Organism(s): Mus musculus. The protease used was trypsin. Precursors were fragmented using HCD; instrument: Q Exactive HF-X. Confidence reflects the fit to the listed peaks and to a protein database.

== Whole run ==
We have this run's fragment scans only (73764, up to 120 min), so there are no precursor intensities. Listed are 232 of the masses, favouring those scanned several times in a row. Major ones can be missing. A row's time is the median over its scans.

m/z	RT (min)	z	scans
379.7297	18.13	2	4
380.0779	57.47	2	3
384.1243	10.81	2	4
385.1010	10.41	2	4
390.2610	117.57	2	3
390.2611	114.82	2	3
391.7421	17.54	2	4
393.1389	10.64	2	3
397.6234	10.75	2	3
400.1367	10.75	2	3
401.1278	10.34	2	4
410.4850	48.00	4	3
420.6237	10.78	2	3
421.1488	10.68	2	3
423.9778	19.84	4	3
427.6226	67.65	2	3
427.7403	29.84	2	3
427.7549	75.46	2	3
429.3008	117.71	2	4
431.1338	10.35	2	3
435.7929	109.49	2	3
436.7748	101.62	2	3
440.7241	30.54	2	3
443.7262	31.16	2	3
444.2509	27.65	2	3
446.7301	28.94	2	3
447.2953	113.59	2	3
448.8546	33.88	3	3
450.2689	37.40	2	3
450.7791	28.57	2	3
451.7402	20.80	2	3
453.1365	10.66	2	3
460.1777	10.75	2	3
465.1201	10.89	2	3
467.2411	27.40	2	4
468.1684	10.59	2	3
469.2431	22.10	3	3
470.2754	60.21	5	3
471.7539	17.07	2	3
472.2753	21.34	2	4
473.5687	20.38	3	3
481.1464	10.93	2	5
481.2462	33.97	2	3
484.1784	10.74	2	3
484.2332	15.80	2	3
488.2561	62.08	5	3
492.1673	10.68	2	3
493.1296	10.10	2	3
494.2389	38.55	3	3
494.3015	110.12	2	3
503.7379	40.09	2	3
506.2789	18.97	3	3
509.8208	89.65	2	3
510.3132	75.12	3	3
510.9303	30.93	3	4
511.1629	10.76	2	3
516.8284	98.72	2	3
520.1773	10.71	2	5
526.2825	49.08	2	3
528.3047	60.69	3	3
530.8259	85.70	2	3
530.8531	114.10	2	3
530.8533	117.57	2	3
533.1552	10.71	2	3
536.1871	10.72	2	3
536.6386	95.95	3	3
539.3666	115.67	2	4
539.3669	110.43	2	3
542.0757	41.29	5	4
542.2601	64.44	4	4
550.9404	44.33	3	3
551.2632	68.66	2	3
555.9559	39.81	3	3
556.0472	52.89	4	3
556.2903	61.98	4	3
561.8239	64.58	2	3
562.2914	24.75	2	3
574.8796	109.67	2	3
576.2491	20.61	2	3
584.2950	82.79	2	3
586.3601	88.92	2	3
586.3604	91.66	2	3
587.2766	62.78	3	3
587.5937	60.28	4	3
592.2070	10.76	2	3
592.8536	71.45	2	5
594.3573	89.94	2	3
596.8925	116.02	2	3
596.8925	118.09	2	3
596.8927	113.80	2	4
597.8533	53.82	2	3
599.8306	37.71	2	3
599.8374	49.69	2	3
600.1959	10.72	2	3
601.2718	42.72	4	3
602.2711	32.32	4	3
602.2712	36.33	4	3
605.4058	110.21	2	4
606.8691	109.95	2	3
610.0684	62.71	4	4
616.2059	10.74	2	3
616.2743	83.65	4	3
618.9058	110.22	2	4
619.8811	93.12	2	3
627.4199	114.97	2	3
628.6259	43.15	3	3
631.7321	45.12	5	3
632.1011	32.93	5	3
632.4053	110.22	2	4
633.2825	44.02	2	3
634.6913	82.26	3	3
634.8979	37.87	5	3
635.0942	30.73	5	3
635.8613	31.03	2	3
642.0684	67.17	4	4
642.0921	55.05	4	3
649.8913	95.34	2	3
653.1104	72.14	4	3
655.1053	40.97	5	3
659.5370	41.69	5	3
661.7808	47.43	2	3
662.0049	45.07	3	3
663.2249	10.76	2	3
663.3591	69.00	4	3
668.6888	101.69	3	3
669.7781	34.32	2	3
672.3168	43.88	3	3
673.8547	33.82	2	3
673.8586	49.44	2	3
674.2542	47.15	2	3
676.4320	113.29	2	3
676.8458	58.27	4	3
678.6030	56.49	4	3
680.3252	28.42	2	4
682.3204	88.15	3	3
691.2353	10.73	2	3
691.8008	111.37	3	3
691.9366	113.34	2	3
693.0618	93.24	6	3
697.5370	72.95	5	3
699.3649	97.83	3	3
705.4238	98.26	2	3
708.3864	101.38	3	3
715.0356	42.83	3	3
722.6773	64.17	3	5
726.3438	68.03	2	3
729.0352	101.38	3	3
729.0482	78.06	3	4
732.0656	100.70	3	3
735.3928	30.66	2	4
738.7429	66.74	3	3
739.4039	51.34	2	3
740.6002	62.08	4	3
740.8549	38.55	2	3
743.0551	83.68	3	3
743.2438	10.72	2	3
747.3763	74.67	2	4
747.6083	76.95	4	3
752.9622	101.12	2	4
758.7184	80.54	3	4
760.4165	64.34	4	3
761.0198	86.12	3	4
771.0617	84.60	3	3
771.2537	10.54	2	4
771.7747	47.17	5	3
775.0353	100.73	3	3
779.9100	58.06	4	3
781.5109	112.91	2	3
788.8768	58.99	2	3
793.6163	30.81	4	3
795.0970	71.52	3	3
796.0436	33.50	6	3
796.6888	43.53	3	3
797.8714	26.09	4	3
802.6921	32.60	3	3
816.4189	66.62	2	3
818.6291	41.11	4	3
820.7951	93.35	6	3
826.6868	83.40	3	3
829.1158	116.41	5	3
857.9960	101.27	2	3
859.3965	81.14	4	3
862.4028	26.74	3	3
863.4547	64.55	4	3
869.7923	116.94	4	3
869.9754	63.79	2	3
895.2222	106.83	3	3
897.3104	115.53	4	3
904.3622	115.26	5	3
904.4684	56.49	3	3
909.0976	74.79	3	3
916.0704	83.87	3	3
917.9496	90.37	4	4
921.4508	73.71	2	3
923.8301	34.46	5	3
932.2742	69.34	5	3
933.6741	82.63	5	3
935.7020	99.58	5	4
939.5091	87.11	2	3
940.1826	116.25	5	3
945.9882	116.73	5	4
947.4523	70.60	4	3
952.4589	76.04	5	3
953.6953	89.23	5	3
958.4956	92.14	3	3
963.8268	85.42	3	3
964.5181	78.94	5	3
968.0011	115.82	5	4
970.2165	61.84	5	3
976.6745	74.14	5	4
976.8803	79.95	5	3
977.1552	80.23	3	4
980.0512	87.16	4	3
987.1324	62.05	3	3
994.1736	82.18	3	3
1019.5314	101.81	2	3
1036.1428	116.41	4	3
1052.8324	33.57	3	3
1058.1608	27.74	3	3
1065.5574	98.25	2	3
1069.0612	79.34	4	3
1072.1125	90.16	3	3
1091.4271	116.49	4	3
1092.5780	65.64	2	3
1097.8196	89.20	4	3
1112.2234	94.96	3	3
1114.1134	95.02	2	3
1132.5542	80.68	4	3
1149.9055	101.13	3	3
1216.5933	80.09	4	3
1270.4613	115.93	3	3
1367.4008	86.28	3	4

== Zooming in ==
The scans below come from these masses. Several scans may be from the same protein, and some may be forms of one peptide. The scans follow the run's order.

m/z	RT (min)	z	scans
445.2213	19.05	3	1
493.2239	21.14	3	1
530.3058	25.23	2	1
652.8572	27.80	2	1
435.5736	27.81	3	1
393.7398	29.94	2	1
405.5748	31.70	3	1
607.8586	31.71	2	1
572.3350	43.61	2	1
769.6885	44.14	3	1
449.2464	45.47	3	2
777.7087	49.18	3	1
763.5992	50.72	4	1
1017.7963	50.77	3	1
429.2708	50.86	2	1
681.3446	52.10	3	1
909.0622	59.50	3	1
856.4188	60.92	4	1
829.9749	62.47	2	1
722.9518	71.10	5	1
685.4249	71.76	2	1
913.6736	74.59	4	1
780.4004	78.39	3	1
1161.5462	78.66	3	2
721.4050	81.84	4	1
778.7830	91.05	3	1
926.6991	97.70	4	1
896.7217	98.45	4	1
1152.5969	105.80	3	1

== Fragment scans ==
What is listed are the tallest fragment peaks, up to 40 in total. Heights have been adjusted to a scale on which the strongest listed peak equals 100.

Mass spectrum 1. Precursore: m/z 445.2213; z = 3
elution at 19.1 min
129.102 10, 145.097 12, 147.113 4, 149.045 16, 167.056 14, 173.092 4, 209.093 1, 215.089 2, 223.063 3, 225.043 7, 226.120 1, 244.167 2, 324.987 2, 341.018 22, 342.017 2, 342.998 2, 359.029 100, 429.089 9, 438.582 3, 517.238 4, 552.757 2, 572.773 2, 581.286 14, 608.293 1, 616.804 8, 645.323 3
Fragment ions: y1-H2O at 129.102, a2 at 145.097, y1 at 147.113, b2 at 173.092, y8-NH3++ at 572.773, y8++ at 581.286, y9-NH3++ at 608.293, y9++ at 616.804
Rank 1: TAWREEEREK
Conf.: likely, 80%
Protein: Transcription elongation factor SPT6 (Supt6h, Q62383), if the peptide is right

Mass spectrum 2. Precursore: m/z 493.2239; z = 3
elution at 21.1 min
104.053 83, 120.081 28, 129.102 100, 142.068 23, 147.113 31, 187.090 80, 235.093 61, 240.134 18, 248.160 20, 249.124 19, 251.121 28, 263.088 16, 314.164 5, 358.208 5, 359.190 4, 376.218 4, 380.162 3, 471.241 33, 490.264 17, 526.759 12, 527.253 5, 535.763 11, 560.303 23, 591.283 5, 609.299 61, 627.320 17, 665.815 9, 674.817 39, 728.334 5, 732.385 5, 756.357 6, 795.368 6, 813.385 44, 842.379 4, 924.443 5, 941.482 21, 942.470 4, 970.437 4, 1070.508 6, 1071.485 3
Fragment ions: no assignments
Rank 1: no peptide assigned

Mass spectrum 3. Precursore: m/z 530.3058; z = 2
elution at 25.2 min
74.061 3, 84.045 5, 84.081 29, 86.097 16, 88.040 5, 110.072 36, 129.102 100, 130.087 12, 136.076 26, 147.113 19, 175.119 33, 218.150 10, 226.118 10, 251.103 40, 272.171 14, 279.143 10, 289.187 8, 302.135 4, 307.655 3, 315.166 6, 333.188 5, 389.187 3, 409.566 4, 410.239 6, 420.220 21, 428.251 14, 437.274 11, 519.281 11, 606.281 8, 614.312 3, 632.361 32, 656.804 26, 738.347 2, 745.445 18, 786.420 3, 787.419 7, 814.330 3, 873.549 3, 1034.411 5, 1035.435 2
Fragment ions: imm(T) at 74.061, imm(E-H2O) at 84.045, imm(K-NH3) at 84.081, imm(L/I) at 86.097, imm(D) at 88.040, y1-H2O at 129.102, y1-NH3 at 130.087, y1 at 147.113, y2 at 218.150, y3 at 289.187, internal TEA at 302.135, b3 at 315.166, b4-H2O at 410.239, b4 at 428.251, y8++ at 437.274, y5 at 519.281, y6 at 632.361, y7 at 745.445, y8 at 873.549
Rank 1: ADKILTEAAK
Conf.: near certain, 99%
Protein: DNA repair protein RAD51 homolog 1 (Rad51, Q08297)

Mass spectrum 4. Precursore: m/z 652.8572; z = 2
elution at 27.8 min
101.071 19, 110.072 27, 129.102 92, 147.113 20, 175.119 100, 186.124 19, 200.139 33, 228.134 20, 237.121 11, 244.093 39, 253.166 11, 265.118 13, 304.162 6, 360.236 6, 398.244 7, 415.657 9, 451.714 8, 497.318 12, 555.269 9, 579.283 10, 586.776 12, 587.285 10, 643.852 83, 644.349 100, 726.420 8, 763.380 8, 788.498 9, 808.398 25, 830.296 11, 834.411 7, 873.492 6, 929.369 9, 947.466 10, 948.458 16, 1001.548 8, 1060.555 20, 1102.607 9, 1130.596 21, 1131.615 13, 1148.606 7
Fragment ions: a1 at 101.071, y1 at 175.119, a2 at 200.139, b2 at 228.134, y2 at 304.162, b4 at 497.318, y4 at 579.283, precursor-H2O++ at 643.852, precursor-NH3++ at 644.349, b6 at 726.420, y6 at 808.398, b7 at 873.492, y7-NH3 at 947.466, b8 at 1001.548, y8-NH3 at 1060.555, b9 at 1130.596
Rank 1: QVLRQTFQER
Conf.: near certain, 99%
Protein: Transcription elongation factor SPT6 (Supt6h, Q62383)

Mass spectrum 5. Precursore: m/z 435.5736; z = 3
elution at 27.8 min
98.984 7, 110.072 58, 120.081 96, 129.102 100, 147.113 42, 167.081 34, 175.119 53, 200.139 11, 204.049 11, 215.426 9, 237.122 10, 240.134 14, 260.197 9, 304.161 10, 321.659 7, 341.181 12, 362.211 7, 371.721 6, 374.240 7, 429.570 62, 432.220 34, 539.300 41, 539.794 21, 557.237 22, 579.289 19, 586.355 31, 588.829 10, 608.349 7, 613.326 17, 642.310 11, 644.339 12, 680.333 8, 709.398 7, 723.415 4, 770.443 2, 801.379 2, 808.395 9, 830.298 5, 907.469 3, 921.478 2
Same neutral mass as scan 4, in a different charge state and at about the same time. The peaks in common include that scan's y1, y2, y4 and y6.
Fragment ions: imm(F) at 120.081, y1 at 175.119, a2 at 200.139, y2 at 304.161, precursor-H2O+++ at 429.570, y3 at 432.220, y4 at 579.289, y9++ at 588.829, b5-NH3 at 608.349, y5 at 680.333, b6-NH3 at 709.398, y6 at 808.395
Rank 1: QVLRQTFQER
Conf.: near certain, 99%
Protein: Transcription elongation factor SPT6 (Supt6h, Q62383)

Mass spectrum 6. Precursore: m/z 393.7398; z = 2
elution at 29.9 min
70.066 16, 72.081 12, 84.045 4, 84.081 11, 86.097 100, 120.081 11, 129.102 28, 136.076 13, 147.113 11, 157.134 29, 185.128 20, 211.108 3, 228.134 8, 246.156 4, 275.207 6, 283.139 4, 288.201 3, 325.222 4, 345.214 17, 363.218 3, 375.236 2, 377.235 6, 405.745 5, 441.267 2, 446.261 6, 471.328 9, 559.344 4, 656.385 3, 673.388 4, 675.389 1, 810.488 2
Fragment ions: imm(P) at 70.066, imm(K-NH3) at 84.081, imm(L/I) at 86.097, y1-H2O at 129.102, y1 at 147.113, b2-NH3 at 211.108, b2 at 228.134, y3 at 345.214, y4 at 446.261, y5 at 559.344, y6 at 673.388
Rank 1: LNITPTK
Conf.: near certain, 98%
Protein: Transcription elongation factor SPT6 (Supt6h, Q62383)

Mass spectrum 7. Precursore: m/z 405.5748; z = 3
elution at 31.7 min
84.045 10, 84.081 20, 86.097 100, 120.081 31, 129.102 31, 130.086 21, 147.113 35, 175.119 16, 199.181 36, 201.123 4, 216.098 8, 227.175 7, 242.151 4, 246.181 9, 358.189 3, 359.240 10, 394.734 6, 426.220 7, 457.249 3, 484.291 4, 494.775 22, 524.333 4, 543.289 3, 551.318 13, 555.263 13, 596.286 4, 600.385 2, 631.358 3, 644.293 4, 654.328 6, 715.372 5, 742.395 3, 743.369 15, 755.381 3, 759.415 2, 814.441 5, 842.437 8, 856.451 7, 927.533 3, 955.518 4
Fragment ions: imm(E-H2O) at 84.045, imm(K-NH3) at 84.081, imm(L/I) at 86.097, y1-H2O at 129.102, y1-NH3 at 130.086, y1 at 147.113, a2 at 199.181, b2 at 227.175, y2 at 246.181, y7++ at 394.734, y9++ at 494.775, y10++ at 551.318
Rank 1: LLAEARESVVK
Conf.: near certain, 99%
Protein: Transcription elongation factor SPT6 (Supt6h, Q62383)
Probably mixed in: ESVFTVEGGHR, charge 3, m/z 406.54; its peaks: y1 at 175.119, y4 at 426.220, y5 at 555.263, y6 at 654.328, y7 at 755.381

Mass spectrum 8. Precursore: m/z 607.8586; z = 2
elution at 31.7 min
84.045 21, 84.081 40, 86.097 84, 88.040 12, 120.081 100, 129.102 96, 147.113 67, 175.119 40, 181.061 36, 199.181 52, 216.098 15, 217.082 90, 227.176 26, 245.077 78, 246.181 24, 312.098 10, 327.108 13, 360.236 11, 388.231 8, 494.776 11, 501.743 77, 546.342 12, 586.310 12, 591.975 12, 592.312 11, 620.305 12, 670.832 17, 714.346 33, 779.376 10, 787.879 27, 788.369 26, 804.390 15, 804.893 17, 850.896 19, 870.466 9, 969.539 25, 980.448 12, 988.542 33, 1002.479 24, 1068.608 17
Same neutral mass as scan 7, in a different charge state and at about the same time. Shared peaks include scan 7's b2, y1, y2 and y9++.
Fragment ions: imm(E-H2O) at 84.045, imm(K-NH3) at 84.081, imm(L/I) at 86.097, y1-H2O at 129.102, y1 at 147.113, a2 at 199.181, b2 at 227.176, y2 at 246.181, y9++ at 494.776, b8 at 870.466, b9 at 969.539, y9 at 988.542, b10 at 1068.608
Rank 1: LLAEARESVVK
Conf.: very likely, 90%
Protein: Transcription elongation factor SPT6 (Supt6h, Q62383)

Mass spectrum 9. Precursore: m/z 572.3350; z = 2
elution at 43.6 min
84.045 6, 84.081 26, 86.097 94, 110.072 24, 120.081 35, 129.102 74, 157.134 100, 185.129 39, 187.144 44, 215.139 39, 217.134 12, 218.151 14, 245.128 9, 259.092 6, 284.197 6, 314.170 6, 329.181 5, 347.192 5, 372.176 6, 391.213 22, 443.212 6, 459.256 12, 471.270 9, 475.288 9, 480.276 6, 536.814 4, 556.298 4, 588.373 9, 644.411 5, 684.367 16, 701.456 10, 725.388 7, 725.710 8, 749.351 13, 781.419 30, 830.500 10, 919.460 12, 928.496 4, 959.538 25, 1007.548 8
Fragment ions: imm(E-H2O) at 84.045, imm(K-NH3) at 84.081, imm(L/I) at 86.097, y1-H2O at 129.102, a2 at 157.134, b2 at 185.129, y2 at 218.151, internal EE at 259.092, b3 at 314.170, y3-H2O at 329.181, y3 at 347.192, internal IEE at 372.176, b4 at 443.212, y8-H2O++ at 471.270, y4 at 475.288, y8++ at 480.276, y9++ at 536.814, b5 at 556.298, y5 at 588.373, y6 at 701.456, y7 at 830.500, y8 at 959.538
Rank 1: AIEELLKEAK
Conf.: near certain, 99%
Protein: Polymerase (RNA) I polypeptide D (Polr1d, Q9D1M1)
Probably mixed in: TLFPPQPQSK, charge 2, m/z 571.81; its peaks: b2 at 215.139, y4 at 459.256, b6 at 684.367, b7 at 781.419, y8 at 928.496

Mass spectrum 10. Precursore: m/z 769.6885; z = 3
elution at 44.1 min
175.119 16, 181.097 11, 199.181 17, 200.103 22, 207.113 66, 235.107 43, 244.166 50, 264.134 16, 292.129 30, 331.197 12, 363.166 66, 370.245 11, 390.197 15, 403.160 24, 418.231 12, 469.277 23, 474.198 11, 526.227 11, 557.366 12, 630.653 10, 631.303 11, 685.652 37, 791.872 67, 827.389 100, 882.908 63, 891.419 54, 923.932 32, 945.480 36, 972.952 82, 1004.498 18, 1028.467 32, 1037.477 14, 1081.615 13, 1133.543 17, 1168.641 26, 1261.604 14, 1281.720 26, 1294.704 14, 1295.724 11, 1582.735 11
Fragment ions: internal AQ at 200.103, a2 at 207.113, b2 at 235.107, internal QY-CO at 264.134, internal QY at 292.129, b3 at 363.166, y3 at 390.197, b4 at 526.227, y10++ at 631.303, y13++ at 791.872, y14++ at 827.389, y15-NH3++ at 882.908, y15++ at 891.419, y16++ at 972.952, y8 at 1004.498, y9 at 1133.543, y10 at 1261.604, y13 at 1582.735
Rank 1: YAQYQASSFQESLREENEK
Conf.: near certain, 99%
Protein: Lysine-specific demethylase 6A (Kdm6a, O70546)
Probably mixed in: KQLSFISPPAPQPK, charge 2, m/z 769.44; its peaks: y2 at 244.166, b3 at 370.245, y4 at 469.277, y11 at 1168.641, y12 at 1281.720

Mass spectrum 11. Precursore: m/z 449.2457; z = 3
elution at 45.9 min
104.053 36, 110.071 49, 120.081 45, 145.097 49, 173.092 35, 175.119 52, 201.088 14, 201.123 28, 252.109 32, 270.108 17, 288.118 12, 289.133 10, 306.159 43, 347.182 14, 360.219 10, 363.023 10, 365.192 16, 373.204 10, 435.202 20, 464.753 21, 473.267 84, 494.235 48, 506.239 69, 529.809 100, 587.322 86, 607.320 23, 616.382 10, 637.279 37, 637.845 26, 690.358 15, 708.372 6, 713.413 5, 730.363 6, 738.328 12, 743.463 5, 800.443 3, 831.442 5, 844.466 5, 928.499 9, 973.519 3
Fragment ions: imm(F) at 120.081, a2 at 145.097, b2 at 173.092, y1 at 175.119, b3-H2O at 270.108, b3 at 288.118, y5++ at 360.219, y7-NH3++ at 464.753, y7++ at 473.267, y8++ at 529.809, y9++ at 587.322, y10++ at 637.845, y6-NH3 at 831.442, y7-NH3 at 928.499
Rank 1: ATDLPERFQLR
Conf.: near certain, 99%
Protein: Transcription elongation factor SPT6 (Supt6h, Q62383)
Probably mixed in: HNLELTMAEMR, charge 3, m/z 448.88; its peaks: b2 at 252.109, y2 at 306.159, b3 at 365.192, y3 at 435.202, b4 at 494.235, y4 at 506.239, b5 at 607.320, y5 at 637.279, b6 at 708.372, y6 at 738.328

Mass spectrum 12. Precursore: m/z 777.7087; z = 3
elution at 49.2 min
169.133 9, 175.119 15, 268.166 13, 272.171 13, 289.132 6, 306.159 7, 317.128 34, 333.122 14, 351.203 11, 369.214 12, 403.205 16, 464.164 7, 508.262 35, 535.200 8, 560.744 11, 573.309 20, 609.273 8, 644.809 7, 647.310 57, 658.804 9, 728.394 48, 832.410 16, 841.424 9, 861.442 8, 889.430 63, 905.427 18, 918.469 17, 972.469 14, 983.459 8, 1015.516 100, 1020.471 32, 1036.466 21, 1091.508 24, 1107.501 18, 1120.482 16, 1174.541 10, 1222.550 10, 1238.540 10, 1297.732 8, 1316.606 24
Fragment ions: y1 at 175.119, internal PGI at 268.166, a2 at 306.159, internal PVPG at 351.203, internal PGIT at 369.214, y10++ at 508.262, b8++ at 560.744, b9++ at 609.273, y6 at 647.310, b10++ at 658.804, y8 at 861.442, y9 at 918.469, y10 at 1015.516, b8 at 1120.482, b10 at 1316.606
Rank 1: WFKDHYQDPVPGITPSSSNR
Conf.: very likely, 90%
Protein: Transcription elongation factor SPT6 (Supt6h, Q62383)
Probably mixed in: MGQM[+15.9949]AMGGAMGINNR, charge 2, m/z 777.84; its peaks: b3 at 317.128, y3 at 403.205, b4 at 464.164, b5 at 535.200, y5 at 573.309, y8 at 832.410, y9 at 889.430, y10 at 1020.471, y11 at 1091.508, y12 at 1238.540

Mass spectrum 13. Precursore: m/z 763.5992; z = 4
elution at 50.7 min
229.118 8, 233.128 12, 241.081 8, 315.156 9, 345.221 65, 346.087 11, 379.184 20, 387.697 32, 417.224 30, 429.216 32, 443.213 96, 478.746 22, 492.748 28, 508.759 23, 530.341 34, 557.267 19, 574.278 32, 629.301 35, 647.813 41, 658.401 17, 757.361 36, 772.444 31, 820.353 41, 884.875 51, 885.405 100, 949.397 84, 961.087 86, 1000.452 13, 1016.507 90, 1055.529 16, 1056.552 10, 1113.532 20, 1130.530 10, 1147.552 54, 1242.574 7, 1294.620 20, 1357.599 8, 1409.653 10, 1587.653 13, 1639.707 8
Fragment ions: internal VE at 229.118, y3 at 345.221, internal DDD at 346.087, internal PYR at 417.224, y9++ at 508.759, y5 at 530.341, y10++ at 574.278, internal PYRPD at 629.301, y11++ at 647.813, y6 at 658.401, internal PYRPDQ at 757.361, y7 at 772.444, y14++ at 820.353, y15++ at 884.875, y16++ at 949.397, y24+++ at 961.087, y9 at 1016.507, b9 at 1055.529, y10-NH3 at 1130.530, y10 at 1147.552, y11 at 1294.620, y12 at 1409.653, y14 at 1639.707
Rank 1: VAPYRPDQQVEEDDDFMDENQGKGIR
Conf.: near certain, 99%
Protein: Transcription elongation factor SPT6 (Supt6h, Q62383)

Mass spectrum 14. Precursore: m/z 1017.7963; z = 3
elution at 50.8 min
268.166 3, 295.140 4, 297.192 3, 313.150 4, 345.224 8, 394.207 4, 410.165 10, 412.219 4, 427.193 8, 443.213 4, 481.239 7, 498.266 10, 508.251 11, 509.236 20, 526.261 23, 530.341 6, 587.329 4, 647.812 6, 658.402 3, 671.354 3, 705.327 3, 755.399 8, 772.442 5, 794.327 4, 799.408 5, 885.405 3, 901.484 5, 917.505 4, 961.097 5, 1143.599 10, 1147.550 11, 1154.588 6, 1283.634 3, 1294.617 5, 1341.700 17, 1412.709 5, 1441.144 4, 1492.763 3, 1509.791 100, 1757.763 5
Same neutral mass as scan 13, in a different charge state and at about the same time. Recurring here: scan 13's y3, y5, y6, y7, y10, y11, y11++ and y24+++.
Fragment ions: b3 at 268.166, y3 at 345.224, y5 at 530.341, b5 at 587.329, y11++ at 647.812, y6 at 658.402, y12++ at 705.327, y7 at 772.442, b7 at 799.408, y8 at 901.484, y24+++ at 961.097, y10 at 1147.550, b10 at 1154.588, b11 at 1283.634, y11 at 1294.617, y24++ at 1441.144, b15 at 1757.763
Rank 1: VAPYRPDQQVEEDDDFMDENQGKGIR
Conf.: near certain, 99%
Protein: Transcription elongation factor SPT6 (Supt6h, Q62383)
Probably mixed in: NSGPAVPAPTPEGVQAVNTTK, charge 2, m/z 1018.03; its peaks: b5 at 427.193, b6 at 526.261, y9 at 917.505, y11 at 1143.599, y13 at 1341.700, y15 at 1509.791

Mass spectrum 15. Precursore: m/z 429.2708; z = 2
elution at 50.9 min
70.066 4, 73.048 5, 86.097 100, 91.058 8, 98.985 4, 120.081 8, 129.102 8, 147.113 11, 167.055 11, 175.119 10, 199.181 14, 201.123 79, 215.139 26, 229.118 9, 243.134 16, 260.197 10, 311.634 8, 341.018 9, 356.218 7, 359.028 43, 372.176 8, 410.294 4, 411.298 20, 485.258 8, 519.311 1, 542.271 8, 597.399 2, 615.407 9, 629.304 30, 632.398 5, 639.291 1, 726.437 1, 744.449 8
Fragment ions: imm(L/I) at 86.097, y1-H2O at 129.102, y1 at 147.113, a2 at 215.139, b2 at 243.134, y2 at 260.197, internal ELL at 356.218, b3 at 372.176, b4 at 485.258, y5-H2O at 597.399, y5 at 615.407, y6-H2O at 726.437, y6 at 744.449
Rank 1: LEELLIK
Conf.: very likely, 85%
Not ruled out: LEEILIK [long shot, 10%]
Protein: Transcription elongation factor SPT6 (Supt6h, Q62383) (or a close relative)

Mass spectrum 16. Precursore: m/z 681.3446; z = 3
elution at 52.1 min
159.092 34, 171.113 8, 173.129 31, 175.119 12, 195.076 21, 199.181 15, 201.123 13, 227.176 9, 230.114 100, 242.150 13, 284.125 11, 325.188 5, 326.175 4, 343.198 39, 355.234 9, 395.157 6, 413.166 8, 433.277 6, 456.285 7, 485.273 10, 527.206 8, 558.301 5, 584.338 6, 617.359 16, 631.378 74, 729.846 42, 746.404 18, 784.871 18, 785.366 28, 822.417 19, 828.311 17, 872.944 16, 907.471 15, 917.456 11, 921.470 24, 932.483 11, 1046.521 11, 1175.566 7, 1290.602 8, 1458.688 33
Fragment ions: imm(W) at 159.092, internal LL-CO at 199.181, internal LL at 227.176, b2 at 230.114, internal QL at 242.150, internal PAD at 284.125, b3-H2O at 325.188, b3 at 343.198, internal QLL at 355.234, internal PADE at 413.166, y4 at 433.277, b4 at 456.285, internal PTGTK at 485.273, internal PADEN at 527.206, b5 at 584.338, y6 at 631.378, y13++ at 729.846, y7 at 746.404, y14-H2O++ at 784.871, y14-NH3++ at 785.366, y8 at 932.483, y9 at 1046.521, y10 at 1175.566, y11 at 1290.602, y13 at 1458.688
Rank 1: TQLLQPADENWDPTGTKK
Conf.: near certain, 99%
Protein: Lysine-specific demethylase 6A (Kdm6a, O70546)

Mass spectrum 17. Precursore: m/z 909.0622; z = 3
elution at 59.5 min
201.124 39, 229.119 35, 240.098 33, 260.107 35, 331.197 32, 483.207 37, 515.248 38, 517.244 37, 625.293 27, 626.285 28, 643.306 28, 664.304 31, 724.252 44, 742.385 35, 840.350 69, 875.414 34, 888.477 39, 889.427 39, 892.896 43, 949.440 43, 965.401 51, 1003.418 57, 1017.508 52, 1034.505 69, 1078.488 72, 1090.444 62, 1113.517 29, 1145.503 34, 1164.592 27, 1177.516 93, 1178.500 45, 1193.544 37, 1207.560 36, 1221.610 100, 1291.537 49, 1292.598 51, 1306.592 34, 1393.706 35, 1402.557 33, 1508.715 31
Fragment ions: internal DL-CO at 201.124, internal DL at 229.119, b2 at 260.107, y3 at 331.197, b8++ at 483.207, y5-H3PO4 at 515.248, b4 at 517.244, y6-H3PO4 at 643.306, b5 at 664.304, y6-NH3 at 724.252, y7 at 840.350, b8 at 965.401, y8 at 1003.418, b9 at 1078.488, y9 at 1090.444, y11-H3PO4 at 1193.544, b11 at 1306.592, y12-NH3 at 1402.557
Rank 1: MQKEFGEDLVEQNSSYVQDS[+79.9663]PSK
Conf.: near certain, 98%
Protein: mRNA cap guanine-N(7) methyltransferase (Rnmt, Q9D0L8)

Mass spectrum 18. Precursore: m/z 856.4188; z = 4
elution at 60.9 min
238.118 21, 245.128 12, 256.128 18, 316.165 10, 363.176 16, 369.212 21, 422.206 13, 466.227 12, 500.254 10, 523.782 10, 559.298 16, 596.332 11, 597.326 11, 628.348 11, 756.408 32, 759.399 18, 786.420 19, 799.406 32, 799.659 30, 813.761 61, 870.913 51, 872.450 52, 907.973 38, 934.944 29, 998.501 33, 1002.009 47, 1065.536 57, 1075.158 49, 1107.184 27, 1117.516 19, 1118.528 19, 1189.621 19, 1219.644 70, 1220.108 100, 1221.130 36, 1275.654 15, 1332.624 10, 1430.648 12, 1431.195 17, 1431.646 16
Fragment ions: y4 at 422.206, y16++ at 870.913, y17++ at 934.944, y20++ at 1117.516, y24++ at 1332.624
Rank 1: TVPGAHPVPVYAFSMQGPTYREEASQTVGSMK
Conf.: toss-up, 60%
Protein: Protein PML (Pml, Q60953), if the peptide is right

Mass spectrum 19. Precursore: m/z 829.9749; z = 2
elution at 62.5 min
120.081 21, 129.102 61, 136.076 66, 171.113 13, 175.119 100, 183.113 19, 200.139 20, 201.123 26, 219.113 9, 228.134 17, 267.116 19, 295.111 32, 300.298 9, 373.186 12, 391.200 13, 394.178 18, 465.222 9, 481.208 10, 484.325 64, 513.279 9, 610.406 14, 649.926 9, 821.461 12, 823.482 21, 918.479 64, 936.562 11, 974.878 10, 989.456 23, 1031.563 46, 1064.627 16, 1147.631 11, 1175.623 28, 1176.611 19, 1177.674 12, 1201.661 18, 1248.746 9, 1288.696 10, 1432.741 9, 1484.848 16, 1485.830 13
Fragment ions: imm(Y) at 136.076, internal VA at 171.113, y1 at 175.119, a2 at 267.116, b2 at 295.111, b3 at 394.178, b4 at 465.222, y4 at 484.325, precursor-NH3++ at 821.461, y7-NH3 at 823.482, y8-NH3 at 936.562, y9-NH3 at 1064.627, a10 at 1147.631, b10 at 1175.623, y11-NH3 at 1248.746
Rank 1: YMVALQIAREPLVR
Conf.: very likely, 90%
Protein: Transcription elongation factor SPT6 (Supt6h, Q62383)
Probably mixed in: EVGSSGLLSPQFQGVR, charge 2, m/z 830.94; its peaks: y8 at 918.479, y9 at 1031.563, y11 at 1201.661, y12 at 1288.696

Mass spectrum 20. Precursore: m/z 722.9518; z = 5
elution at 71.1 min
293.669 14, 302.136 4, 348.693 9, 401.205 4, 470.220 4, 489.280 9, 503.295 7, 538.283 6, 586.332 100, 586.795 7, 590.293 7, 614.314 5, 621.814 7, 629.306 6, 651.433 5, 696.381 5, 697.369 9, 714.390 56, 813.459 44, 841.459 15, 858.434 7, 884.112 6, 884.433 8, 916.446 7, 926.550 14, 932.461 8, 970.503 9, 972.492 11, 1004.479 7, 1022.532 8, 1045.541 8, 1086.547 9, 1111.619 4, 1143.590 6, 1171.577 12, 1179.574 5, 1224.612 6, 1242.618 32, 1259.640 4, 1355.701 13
Fragment ions: b4 at 401.205, b5-H2O at 470.220, y9++ at 590.293, y14++ at 858.434, y22+++ at 884.112, y16++ at 972.492, y18++ at 1086.547, y9 at 1179.574, y20++ at 1224.612, y21-NH3++ at 1259.640
Rank 1: IDTASLGDSTDSYIEVLDGSRVHPETYEWARK
Conf.: toss-up, 60%
Protein: Transcription elongation factor SPT6 (Supt6h, Q62383), if the peptide is right

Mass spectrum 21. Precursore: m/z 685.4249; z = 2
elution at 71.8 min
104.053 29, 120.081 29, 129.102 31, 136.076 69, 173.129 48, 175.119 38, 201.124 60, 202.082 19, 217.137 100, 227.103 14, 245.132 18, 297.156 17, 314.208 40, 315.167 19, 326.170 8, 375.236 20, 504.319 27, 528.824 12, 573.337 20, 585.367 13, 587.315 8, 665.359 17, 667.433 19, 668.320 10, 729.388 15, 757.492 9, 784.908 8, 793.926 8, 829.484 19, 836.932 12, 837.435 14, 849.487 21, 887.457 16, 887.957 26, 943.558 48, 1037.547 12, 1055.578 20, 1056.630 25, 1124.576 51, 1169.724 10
Fragment ions: a2 at 173.129, y1 at 175.119, b2 at 201.124, b3 at 314.208, y9++ at 528.824, y10++ at 585.367, y6 at 757.492, y8 at 943.558, y10 at 1169.724
Rank 1: SILIGEILEKVR
Conf.: very likely, 90%
Protein: mRNA cap guanine-N(7) methyltransferase (Rnmt, Q9D0L8)

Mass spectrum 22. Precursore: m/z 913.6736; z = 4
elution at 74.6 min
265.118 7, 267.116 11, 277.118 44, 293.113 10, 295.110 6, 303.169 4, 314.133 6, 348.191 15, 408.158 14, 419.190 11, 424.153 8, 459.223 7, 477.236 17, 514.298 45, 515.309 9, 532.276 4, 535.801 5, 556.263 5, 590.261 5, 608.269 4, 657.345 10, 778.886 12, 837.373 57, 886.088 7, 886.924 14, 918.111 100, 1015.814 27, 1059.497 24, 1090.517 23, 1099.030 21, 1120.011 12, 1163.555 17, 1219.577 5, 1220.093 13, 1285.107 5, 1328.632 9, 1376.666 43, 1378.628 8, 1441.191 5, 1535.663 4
Fragment ions: internal YE-CO at 265.118, internal MY-CO at 267.116, internal FE at 277.118, internal YE at 293.113, internal MY at 295.110, internal EPS at 314.133, b3 at 348.191, internal FEM at 408.158, internal EMY at 424.153, b4-H2O at 459.223, b4 at 477.236, y4 at 514.298, y9++ at 535.801, internal PSELE at 556.263, b5-H2O at 590.261, b5 at 608.269, y11++ at 657.345, y13++ at 778.886, y15++ at 886.924, y24+++ at 918.111, y19-NH3++ at 1090.517, y19++ at 1099.030, y20++ at 1163.555, y21++ at 1220.093, y24++ at 1376.666, y25++ at 1441.191
Rank 1: SIFEMYEPSELESSHLTDQDNEIRATDLPER
Conf.: very likely, 90%
Protein: Transcription elongation factor SPT6 (Supt6h, Q62383)

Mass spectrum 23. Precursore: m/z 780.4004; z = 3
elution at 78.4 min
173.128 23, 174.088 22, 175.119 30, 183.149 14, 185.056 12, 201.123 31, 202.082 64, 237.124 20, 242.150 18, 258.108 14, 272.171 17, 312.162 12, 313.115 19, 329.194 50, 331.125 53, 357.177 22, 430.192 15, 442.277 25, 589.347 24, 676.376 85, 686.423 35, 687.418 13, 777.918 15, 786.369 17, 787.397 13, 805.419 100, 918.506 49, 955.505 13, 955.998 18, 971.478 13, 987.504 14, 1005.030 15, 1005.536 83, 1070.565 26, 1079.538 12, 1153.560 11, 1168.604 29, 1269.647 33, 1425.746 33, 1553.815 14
Fragment ions: internal VT-CO at 173.128, a2 at 174.088, y1 at 175.119, b2-NH3 at 185.056, internal VT at 201.123, b2 at 202.082, internal EQ at 258.108, y2 at 272.171, b3-H2O at 313.115, y3 at 329.194, b3 at 331.125, internal VEQ at 357.177, b4 at 430.192, y4 at 442.277, y5 at 589.347, y6 at 676.376, b7 at 786.369, y7 at 805.419, y8 at 918.506, y17++ at 955.505, y17++ M+1 at 955.998, b9 at 971.478, y18++ at 1005.030, y9 at 1005.536, y10 at 1168.604, y11 at 1269.647, y13 at 1425.746
Rank 1: NSEVEQVKGVTYSLESFLGPR
Conf.: near certain, 99%
Protein: Phosphatidylserine decarboxylase proenzyme, mitochondrial (Pisd, Q8BSF4)

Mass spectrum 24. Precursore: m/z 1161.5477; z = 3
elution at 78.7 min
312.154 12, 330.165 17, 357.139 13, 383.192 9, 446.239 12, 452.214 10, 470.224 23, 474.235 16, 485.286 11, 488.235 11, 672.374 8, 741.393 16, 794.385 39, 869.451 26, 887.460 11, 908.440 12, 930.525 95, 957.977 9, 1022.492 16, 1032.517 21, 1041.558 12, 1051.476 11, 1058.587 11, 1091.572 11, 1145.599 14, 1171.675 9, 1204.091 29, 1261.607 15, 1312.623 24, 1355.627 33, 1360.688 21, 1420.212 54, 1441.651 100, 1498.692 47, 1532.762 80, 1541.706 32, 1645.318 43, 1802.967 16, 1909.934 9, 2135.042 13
Fragment ions: b3-H2O at 312.154, b3 at 330.165, b4-H2O at 383.192, b5-H2O at 470.224, b5 at 488.235, y13++ at 794.385, y15++ at 908.440, y16++ at 957.977, y17++ at 1022.492, y8 at 1051.476, y20++ at 1204.091, y21++ at 1261.607, y23++ at 1355.627, y25++ at 1441.651, y27++ at 1541.706
Rank 1: IDTASLGDSTDSYIEVLDGSRVHPETYEWAR
Conf.: very likely, 90%
Protein: Transcription elongation factor SPT6 (Supt6h, Q62383)

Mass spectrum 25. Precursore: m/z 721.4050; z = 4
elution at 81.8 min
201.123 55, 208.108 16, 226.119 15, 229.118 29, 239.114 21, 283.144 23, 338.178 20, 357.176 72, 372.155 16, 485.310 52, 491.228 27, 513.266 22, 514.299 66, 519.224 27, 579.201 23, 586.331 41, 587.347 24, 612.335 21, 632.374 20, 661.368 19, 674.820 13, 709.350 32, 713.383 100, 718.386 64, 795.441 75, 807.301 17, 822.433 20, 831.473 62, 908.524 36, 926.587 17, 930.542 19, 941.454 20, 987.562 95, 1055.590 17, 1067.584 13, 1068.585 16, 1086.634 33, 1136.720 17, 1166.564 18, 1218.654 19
Fragment ions: b2 at 201.123, y12++ at 674.820, y20+++ at 718.386, b8 at 926.587, b10 at 1136.720
Rank 1: SLFLLRPVPILLATGGGYAGYRQYEK
Conf.: toss-up, 60%
Protein: Phosphatidylserine decarboxylase proenzyme, mitochondrial (Pisd, Q8BSF4), if the peptide is right
Probably mixed in: QPYFIYFPQIK, charge 2, m/z 722.39; its peaks: b2 at 226.119, y4 at 485.310, y5 at 632.374, y6 at 795.441, y7 at 908.524, y8 at 1055.590, y9 at 1218.654

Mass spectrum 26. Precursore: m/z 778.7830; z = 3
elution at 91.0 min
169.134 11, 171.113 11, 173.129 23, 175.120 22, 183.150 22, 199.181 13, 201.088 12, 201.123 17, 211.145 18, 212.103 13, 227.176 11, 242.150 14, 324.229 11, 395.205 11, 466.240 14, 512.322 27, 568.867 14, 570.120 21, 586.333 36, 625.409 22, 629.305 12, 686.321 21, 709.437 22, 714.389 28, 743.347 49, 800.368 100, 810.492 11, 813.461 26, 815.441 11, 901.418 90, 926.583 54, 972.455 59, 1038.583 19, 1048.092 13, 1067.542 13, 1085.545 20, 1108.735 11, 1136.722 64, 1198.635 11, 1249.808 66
Fragment ions: a2 at 173.129, y1 at 175.120, internal PI-CO at 183.150, internal LL-CO at 199.181, b2 at 201.123, internal PI at 211.145, internal LL at 227.176, internal PIL at 324.229, y3 at 395.205, y4 at 466.240, b9++ at 512.322, b10++ at 568.867, b11++ at 625.409, y5 at 629.305, y6 at 686.321, y7 at 743.347, y8 at 800.368, b7-NH3 at 810.492, y9 at 901.418, b8 at 926.583, y10 at 972.455, y11 at 1085.545, b10 at 1136.722, y12 at 1198.635, b11 at 1249.808
Rank 1: SLFLLRPVPILLATGGGYAGYR
Conf.: near certain, 99%
Protein: Phosphatidylserine decarboxylase proenzyme, mitochondrial (Pisd, Q8BSF4)

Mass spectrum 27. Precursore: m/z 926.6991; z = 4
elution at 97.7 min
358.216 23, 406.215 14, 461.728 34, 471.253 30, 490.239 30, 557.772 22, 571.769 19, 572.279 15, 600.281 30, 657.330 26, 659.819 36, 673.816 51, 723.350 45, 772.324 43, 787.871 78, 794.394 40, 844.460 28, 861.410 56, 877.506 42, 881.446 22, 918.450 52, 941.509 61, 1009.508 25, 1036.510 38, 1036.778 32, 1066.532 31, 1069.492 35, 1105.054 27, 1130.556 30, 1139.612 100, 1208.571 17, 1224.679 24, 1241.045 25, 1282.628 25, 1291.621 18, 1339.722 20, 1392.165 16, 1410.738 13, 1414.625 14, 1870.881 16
Fragment ions: y7++ at 358.216, y9++ at 471.253, b6 at 772.324, b14-H2O++ at 787.871, y15-NH3++ at 794.394, y8 at 844.460, b16++ at 918.450, y9 at 941.509, y11 at 1139.612, b21++ at 1208.571
Rank 1: HETEQFPAEPLELAKDYVCSQFPTPEAVLEGAR picked at isotope +2
Conf.: toss-up, 55%
Protein: Transcription elongation factor SPT6 (Supt6h, Q62383), if the peptide is right

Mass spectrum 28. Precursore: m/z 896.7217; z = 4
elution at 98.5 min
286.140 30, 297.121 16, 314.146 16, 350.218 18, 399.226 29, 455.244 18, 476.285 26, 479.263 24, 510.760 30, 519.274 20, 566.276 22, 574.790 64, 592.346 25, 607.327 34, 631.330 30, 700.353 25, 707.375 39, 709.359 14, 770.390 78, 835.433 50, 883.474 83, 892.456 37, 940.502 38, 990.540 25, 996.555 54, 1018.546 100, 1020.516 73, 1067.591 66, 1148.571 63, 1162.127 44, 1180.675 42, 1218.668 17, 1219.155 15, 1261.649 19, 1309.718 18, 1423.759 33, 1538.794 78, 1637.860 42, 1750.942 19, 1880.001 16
Fragment ions: internal GVE at 286.140, internal QGQ at 314.146, b3 at 350.218, internal IGVE at 399.226, y4 at 476.285, b4 at 479.263, b9++ at 510.760, b10-NH3++ at 566.276, b10++ at 574.790, b5 at 592.346, y5 at 607.327, b11++ at 631.330, b6 at 707.375, b13-H2O++ at 709.359, y6 at 770.390, b7 at 835.433, y7 at 883.474, b8 at 892.456, y16++ at 940.502, y8 at 996.555, y18++ at 1018.546, b9 at 1020.516, y9 at 1067.591, b10 at 1148.571, y21++ at 1162.127, y10 at 1180.675, y22++ at 1218.668, b11 at 1261.649, y11 at 1309.718, y12 at 1423.759, y13 at 1538.794, y14 at 1637.860, y15 at 1750.942, y16 at 1880.001
Rank 1: IVHELDQGQQLSSIGVELVDNELAILYMNSKK
Conf.: near certain, 99%
Protein: Transcription elongation factor SPT6 (Supt6h, Q62383)

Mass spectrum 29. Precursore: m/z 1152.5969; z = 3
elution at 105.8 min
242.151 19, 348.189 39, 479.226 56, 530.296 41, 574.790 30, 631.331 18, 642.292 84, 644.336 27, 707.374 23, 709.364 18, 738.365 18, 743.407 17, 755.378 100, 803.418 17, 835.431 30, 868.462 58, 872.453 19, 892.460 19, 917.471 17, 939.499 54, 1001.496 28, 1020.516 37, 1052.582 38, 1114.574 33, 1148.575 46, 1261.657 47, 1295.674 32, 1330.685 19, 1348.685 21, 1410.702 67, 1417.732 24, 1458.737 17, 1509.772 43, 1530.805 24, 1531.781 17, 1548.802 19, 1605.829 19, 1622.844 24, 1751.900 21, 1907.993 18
Against scan 28, this peptide measures about 128.09 Da lighter. Recurring here: scan 28's b6, b7, b8, b9, b10, b10++, b11 and b11++. Shifted by that mass: scan 28's y4 to 348.189 (y3 here), y5 to 479.226 (y4 here), y6 to 642.292 (y5 here), y7 to 755.378 (y6 here), y8 to 868.462 (y7 here).
Fragment ions: internal QL at 242.151, y3 at 348.189, y4 at 479.226, b10++ at 574.790, b11++ at 631.331, y5 at 642.292, b6 at 707.374, b13-H2O++ at 709.364, y6 at 755.378, b15++ at 803.418, b7 at 835.431, y7 at 868.462, b8 at 892.460, b17++ at 917.471, y8 at 939.499, b9 at 1020.516, y9 at 1052.582, b10 at 1148.575, b11 at 1261.657, y11 at 1295.674, b12-H2O at 1330.685, b12 at 1348.685, y12 at 1410.702, y13 at 1509.772, b14-H2O at 1530.805, b14-NH3 at 1531.781, b14 at 1548.802, b15 at 1605.829, y14 at 1622.844, y15 at 1751.900, y17 at 1907.993
Rank 1: IVHELDQGQQLSSIGVELVDNELAILYMNSK
Conf.: near certain, 99%
Protein: Transcription elongation factor SPT6 (Supt6h, Q62383)

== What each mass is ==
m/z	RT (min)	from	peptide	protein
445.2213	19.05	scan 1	TAWREEEREK (uncertain)	Supt6h, if the peptide is right
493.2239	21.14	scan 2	unknown	-
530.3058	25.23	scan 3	ADKILTEAAK	Rad51
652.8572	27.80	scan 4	QVLRQTFQER	Supt6h
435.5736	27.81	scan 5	QVLRQTFQER	Supt6h
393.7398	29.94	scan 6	LNITPTK	Supt6h
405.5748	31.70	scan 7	LLAEARESVVK	Supt6h
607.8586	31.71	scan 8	LLAEARESVVK	Supt6h
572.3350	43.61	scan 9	AIEELLKEAK	Polr1d
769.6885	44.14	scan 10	YAQYQASSFQESLREENEK	Kdm6a
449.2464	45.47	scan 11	ATDLPERFQLR	Supt6h
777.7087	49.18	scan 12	WFKDHYQDPVPGITPSSSNR	Supt6h
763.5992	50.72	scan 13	VAPYRPDQQVEEDDDFMDENQGKGIR	Supt6h
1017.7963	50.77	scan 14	VAPYRPDQQVEEDDDFMDENQGKGIR	Supt6h
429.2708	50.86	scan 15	LEELLIK	Supt6h (or a close relative)
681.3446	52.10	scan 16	TQLLQPADENWDPTGTKK	Kdm6a
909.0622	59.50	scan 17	MQKEFGEDLVEQNSSYVQDS[+79.9663]PSK	Rnmt
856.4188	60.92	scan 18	TVPGAHPVPVYAFSMQGPTYREEASQTVGSMK (uncertain)	Pml, if the peptide is right
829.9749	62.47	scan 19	YMVALQIAREPLVR	Supt6h
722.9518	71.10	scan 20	IDTASLGDSTDSYIEVLDGSRVHPETYEWARK (uncertain)	Supt6h, if the peptide is right
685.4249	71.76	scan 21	SILIGEILEKVR	Rnmt
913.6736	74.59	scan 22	SIFEMYEPSELESSHLTDQDNEIRATDLPER	Supt6h
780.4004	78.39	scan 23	NSEVEQVKGVTYSLESFLGPR	Pisd
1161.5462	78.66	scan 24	IDTASLGDSTDSYIEVLDGSRVHPETYEWAR	Supt6h
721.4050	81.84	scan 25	SLFLLRPVPILLATGGGYAGYRQYEK (uncertain)	Pisd, if the peptide is right
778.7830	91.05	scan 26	SLFLLRPVPILLATGGGYAGYR	Pisd
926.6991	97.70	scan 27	HETEQFPAEPLELAKDYVCSQFPTPEAVLEGAR picked at isotope +2 (uncertain)	Supt6h, if the peptide is right
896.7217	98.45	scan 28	IVHELDQGQQLSSIGVELVDNELAILYMNSKK	Supt6h
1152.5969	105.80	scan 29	IVHELDQGQQLSSIGVELVDNELAILYMNSK	Supt6h

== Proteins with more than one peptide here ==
- Scans 4, 5, 6, 7, 8, 11, 12, 13, 14, 15, 19, 22, 24, 28 and 29: 12 peptides of Transcription elongation factor SPT6 (Supt6h, Q62383). These scans cover residues 267-301, 590-613, 616-622, 733-743, 755-780, 867-898, 1037-1067, 1443-1449 and 1510-1529 of its 1726 residues. 1 of the peptides could also come from a close relative. Scans 1, 20 and 27 may belong here too.
- Scans 10 and 16: 2 peptides of Lysine-specific demethylase 6A (Kdm6a, O70546). These scans cover residues 1002-1019 and 1035-1053 of its 1401 residues.
- Scans 17 and 21: 2 peptides of mRNA cap guanine-N(7) methyltransferase (Rnmt, Q9D0L8). These scans cover residues 45-67 and 170-181 of its 465 residues.
- Scans 23 and 26: 2 peptides of Phosphatidylserine decarboxylase proenzyme, mitochondrial (Pisd, Q8BSF4). These scans cover residues 57-78 and 199-219 of its 406 residues. Scan 25 may belong here too.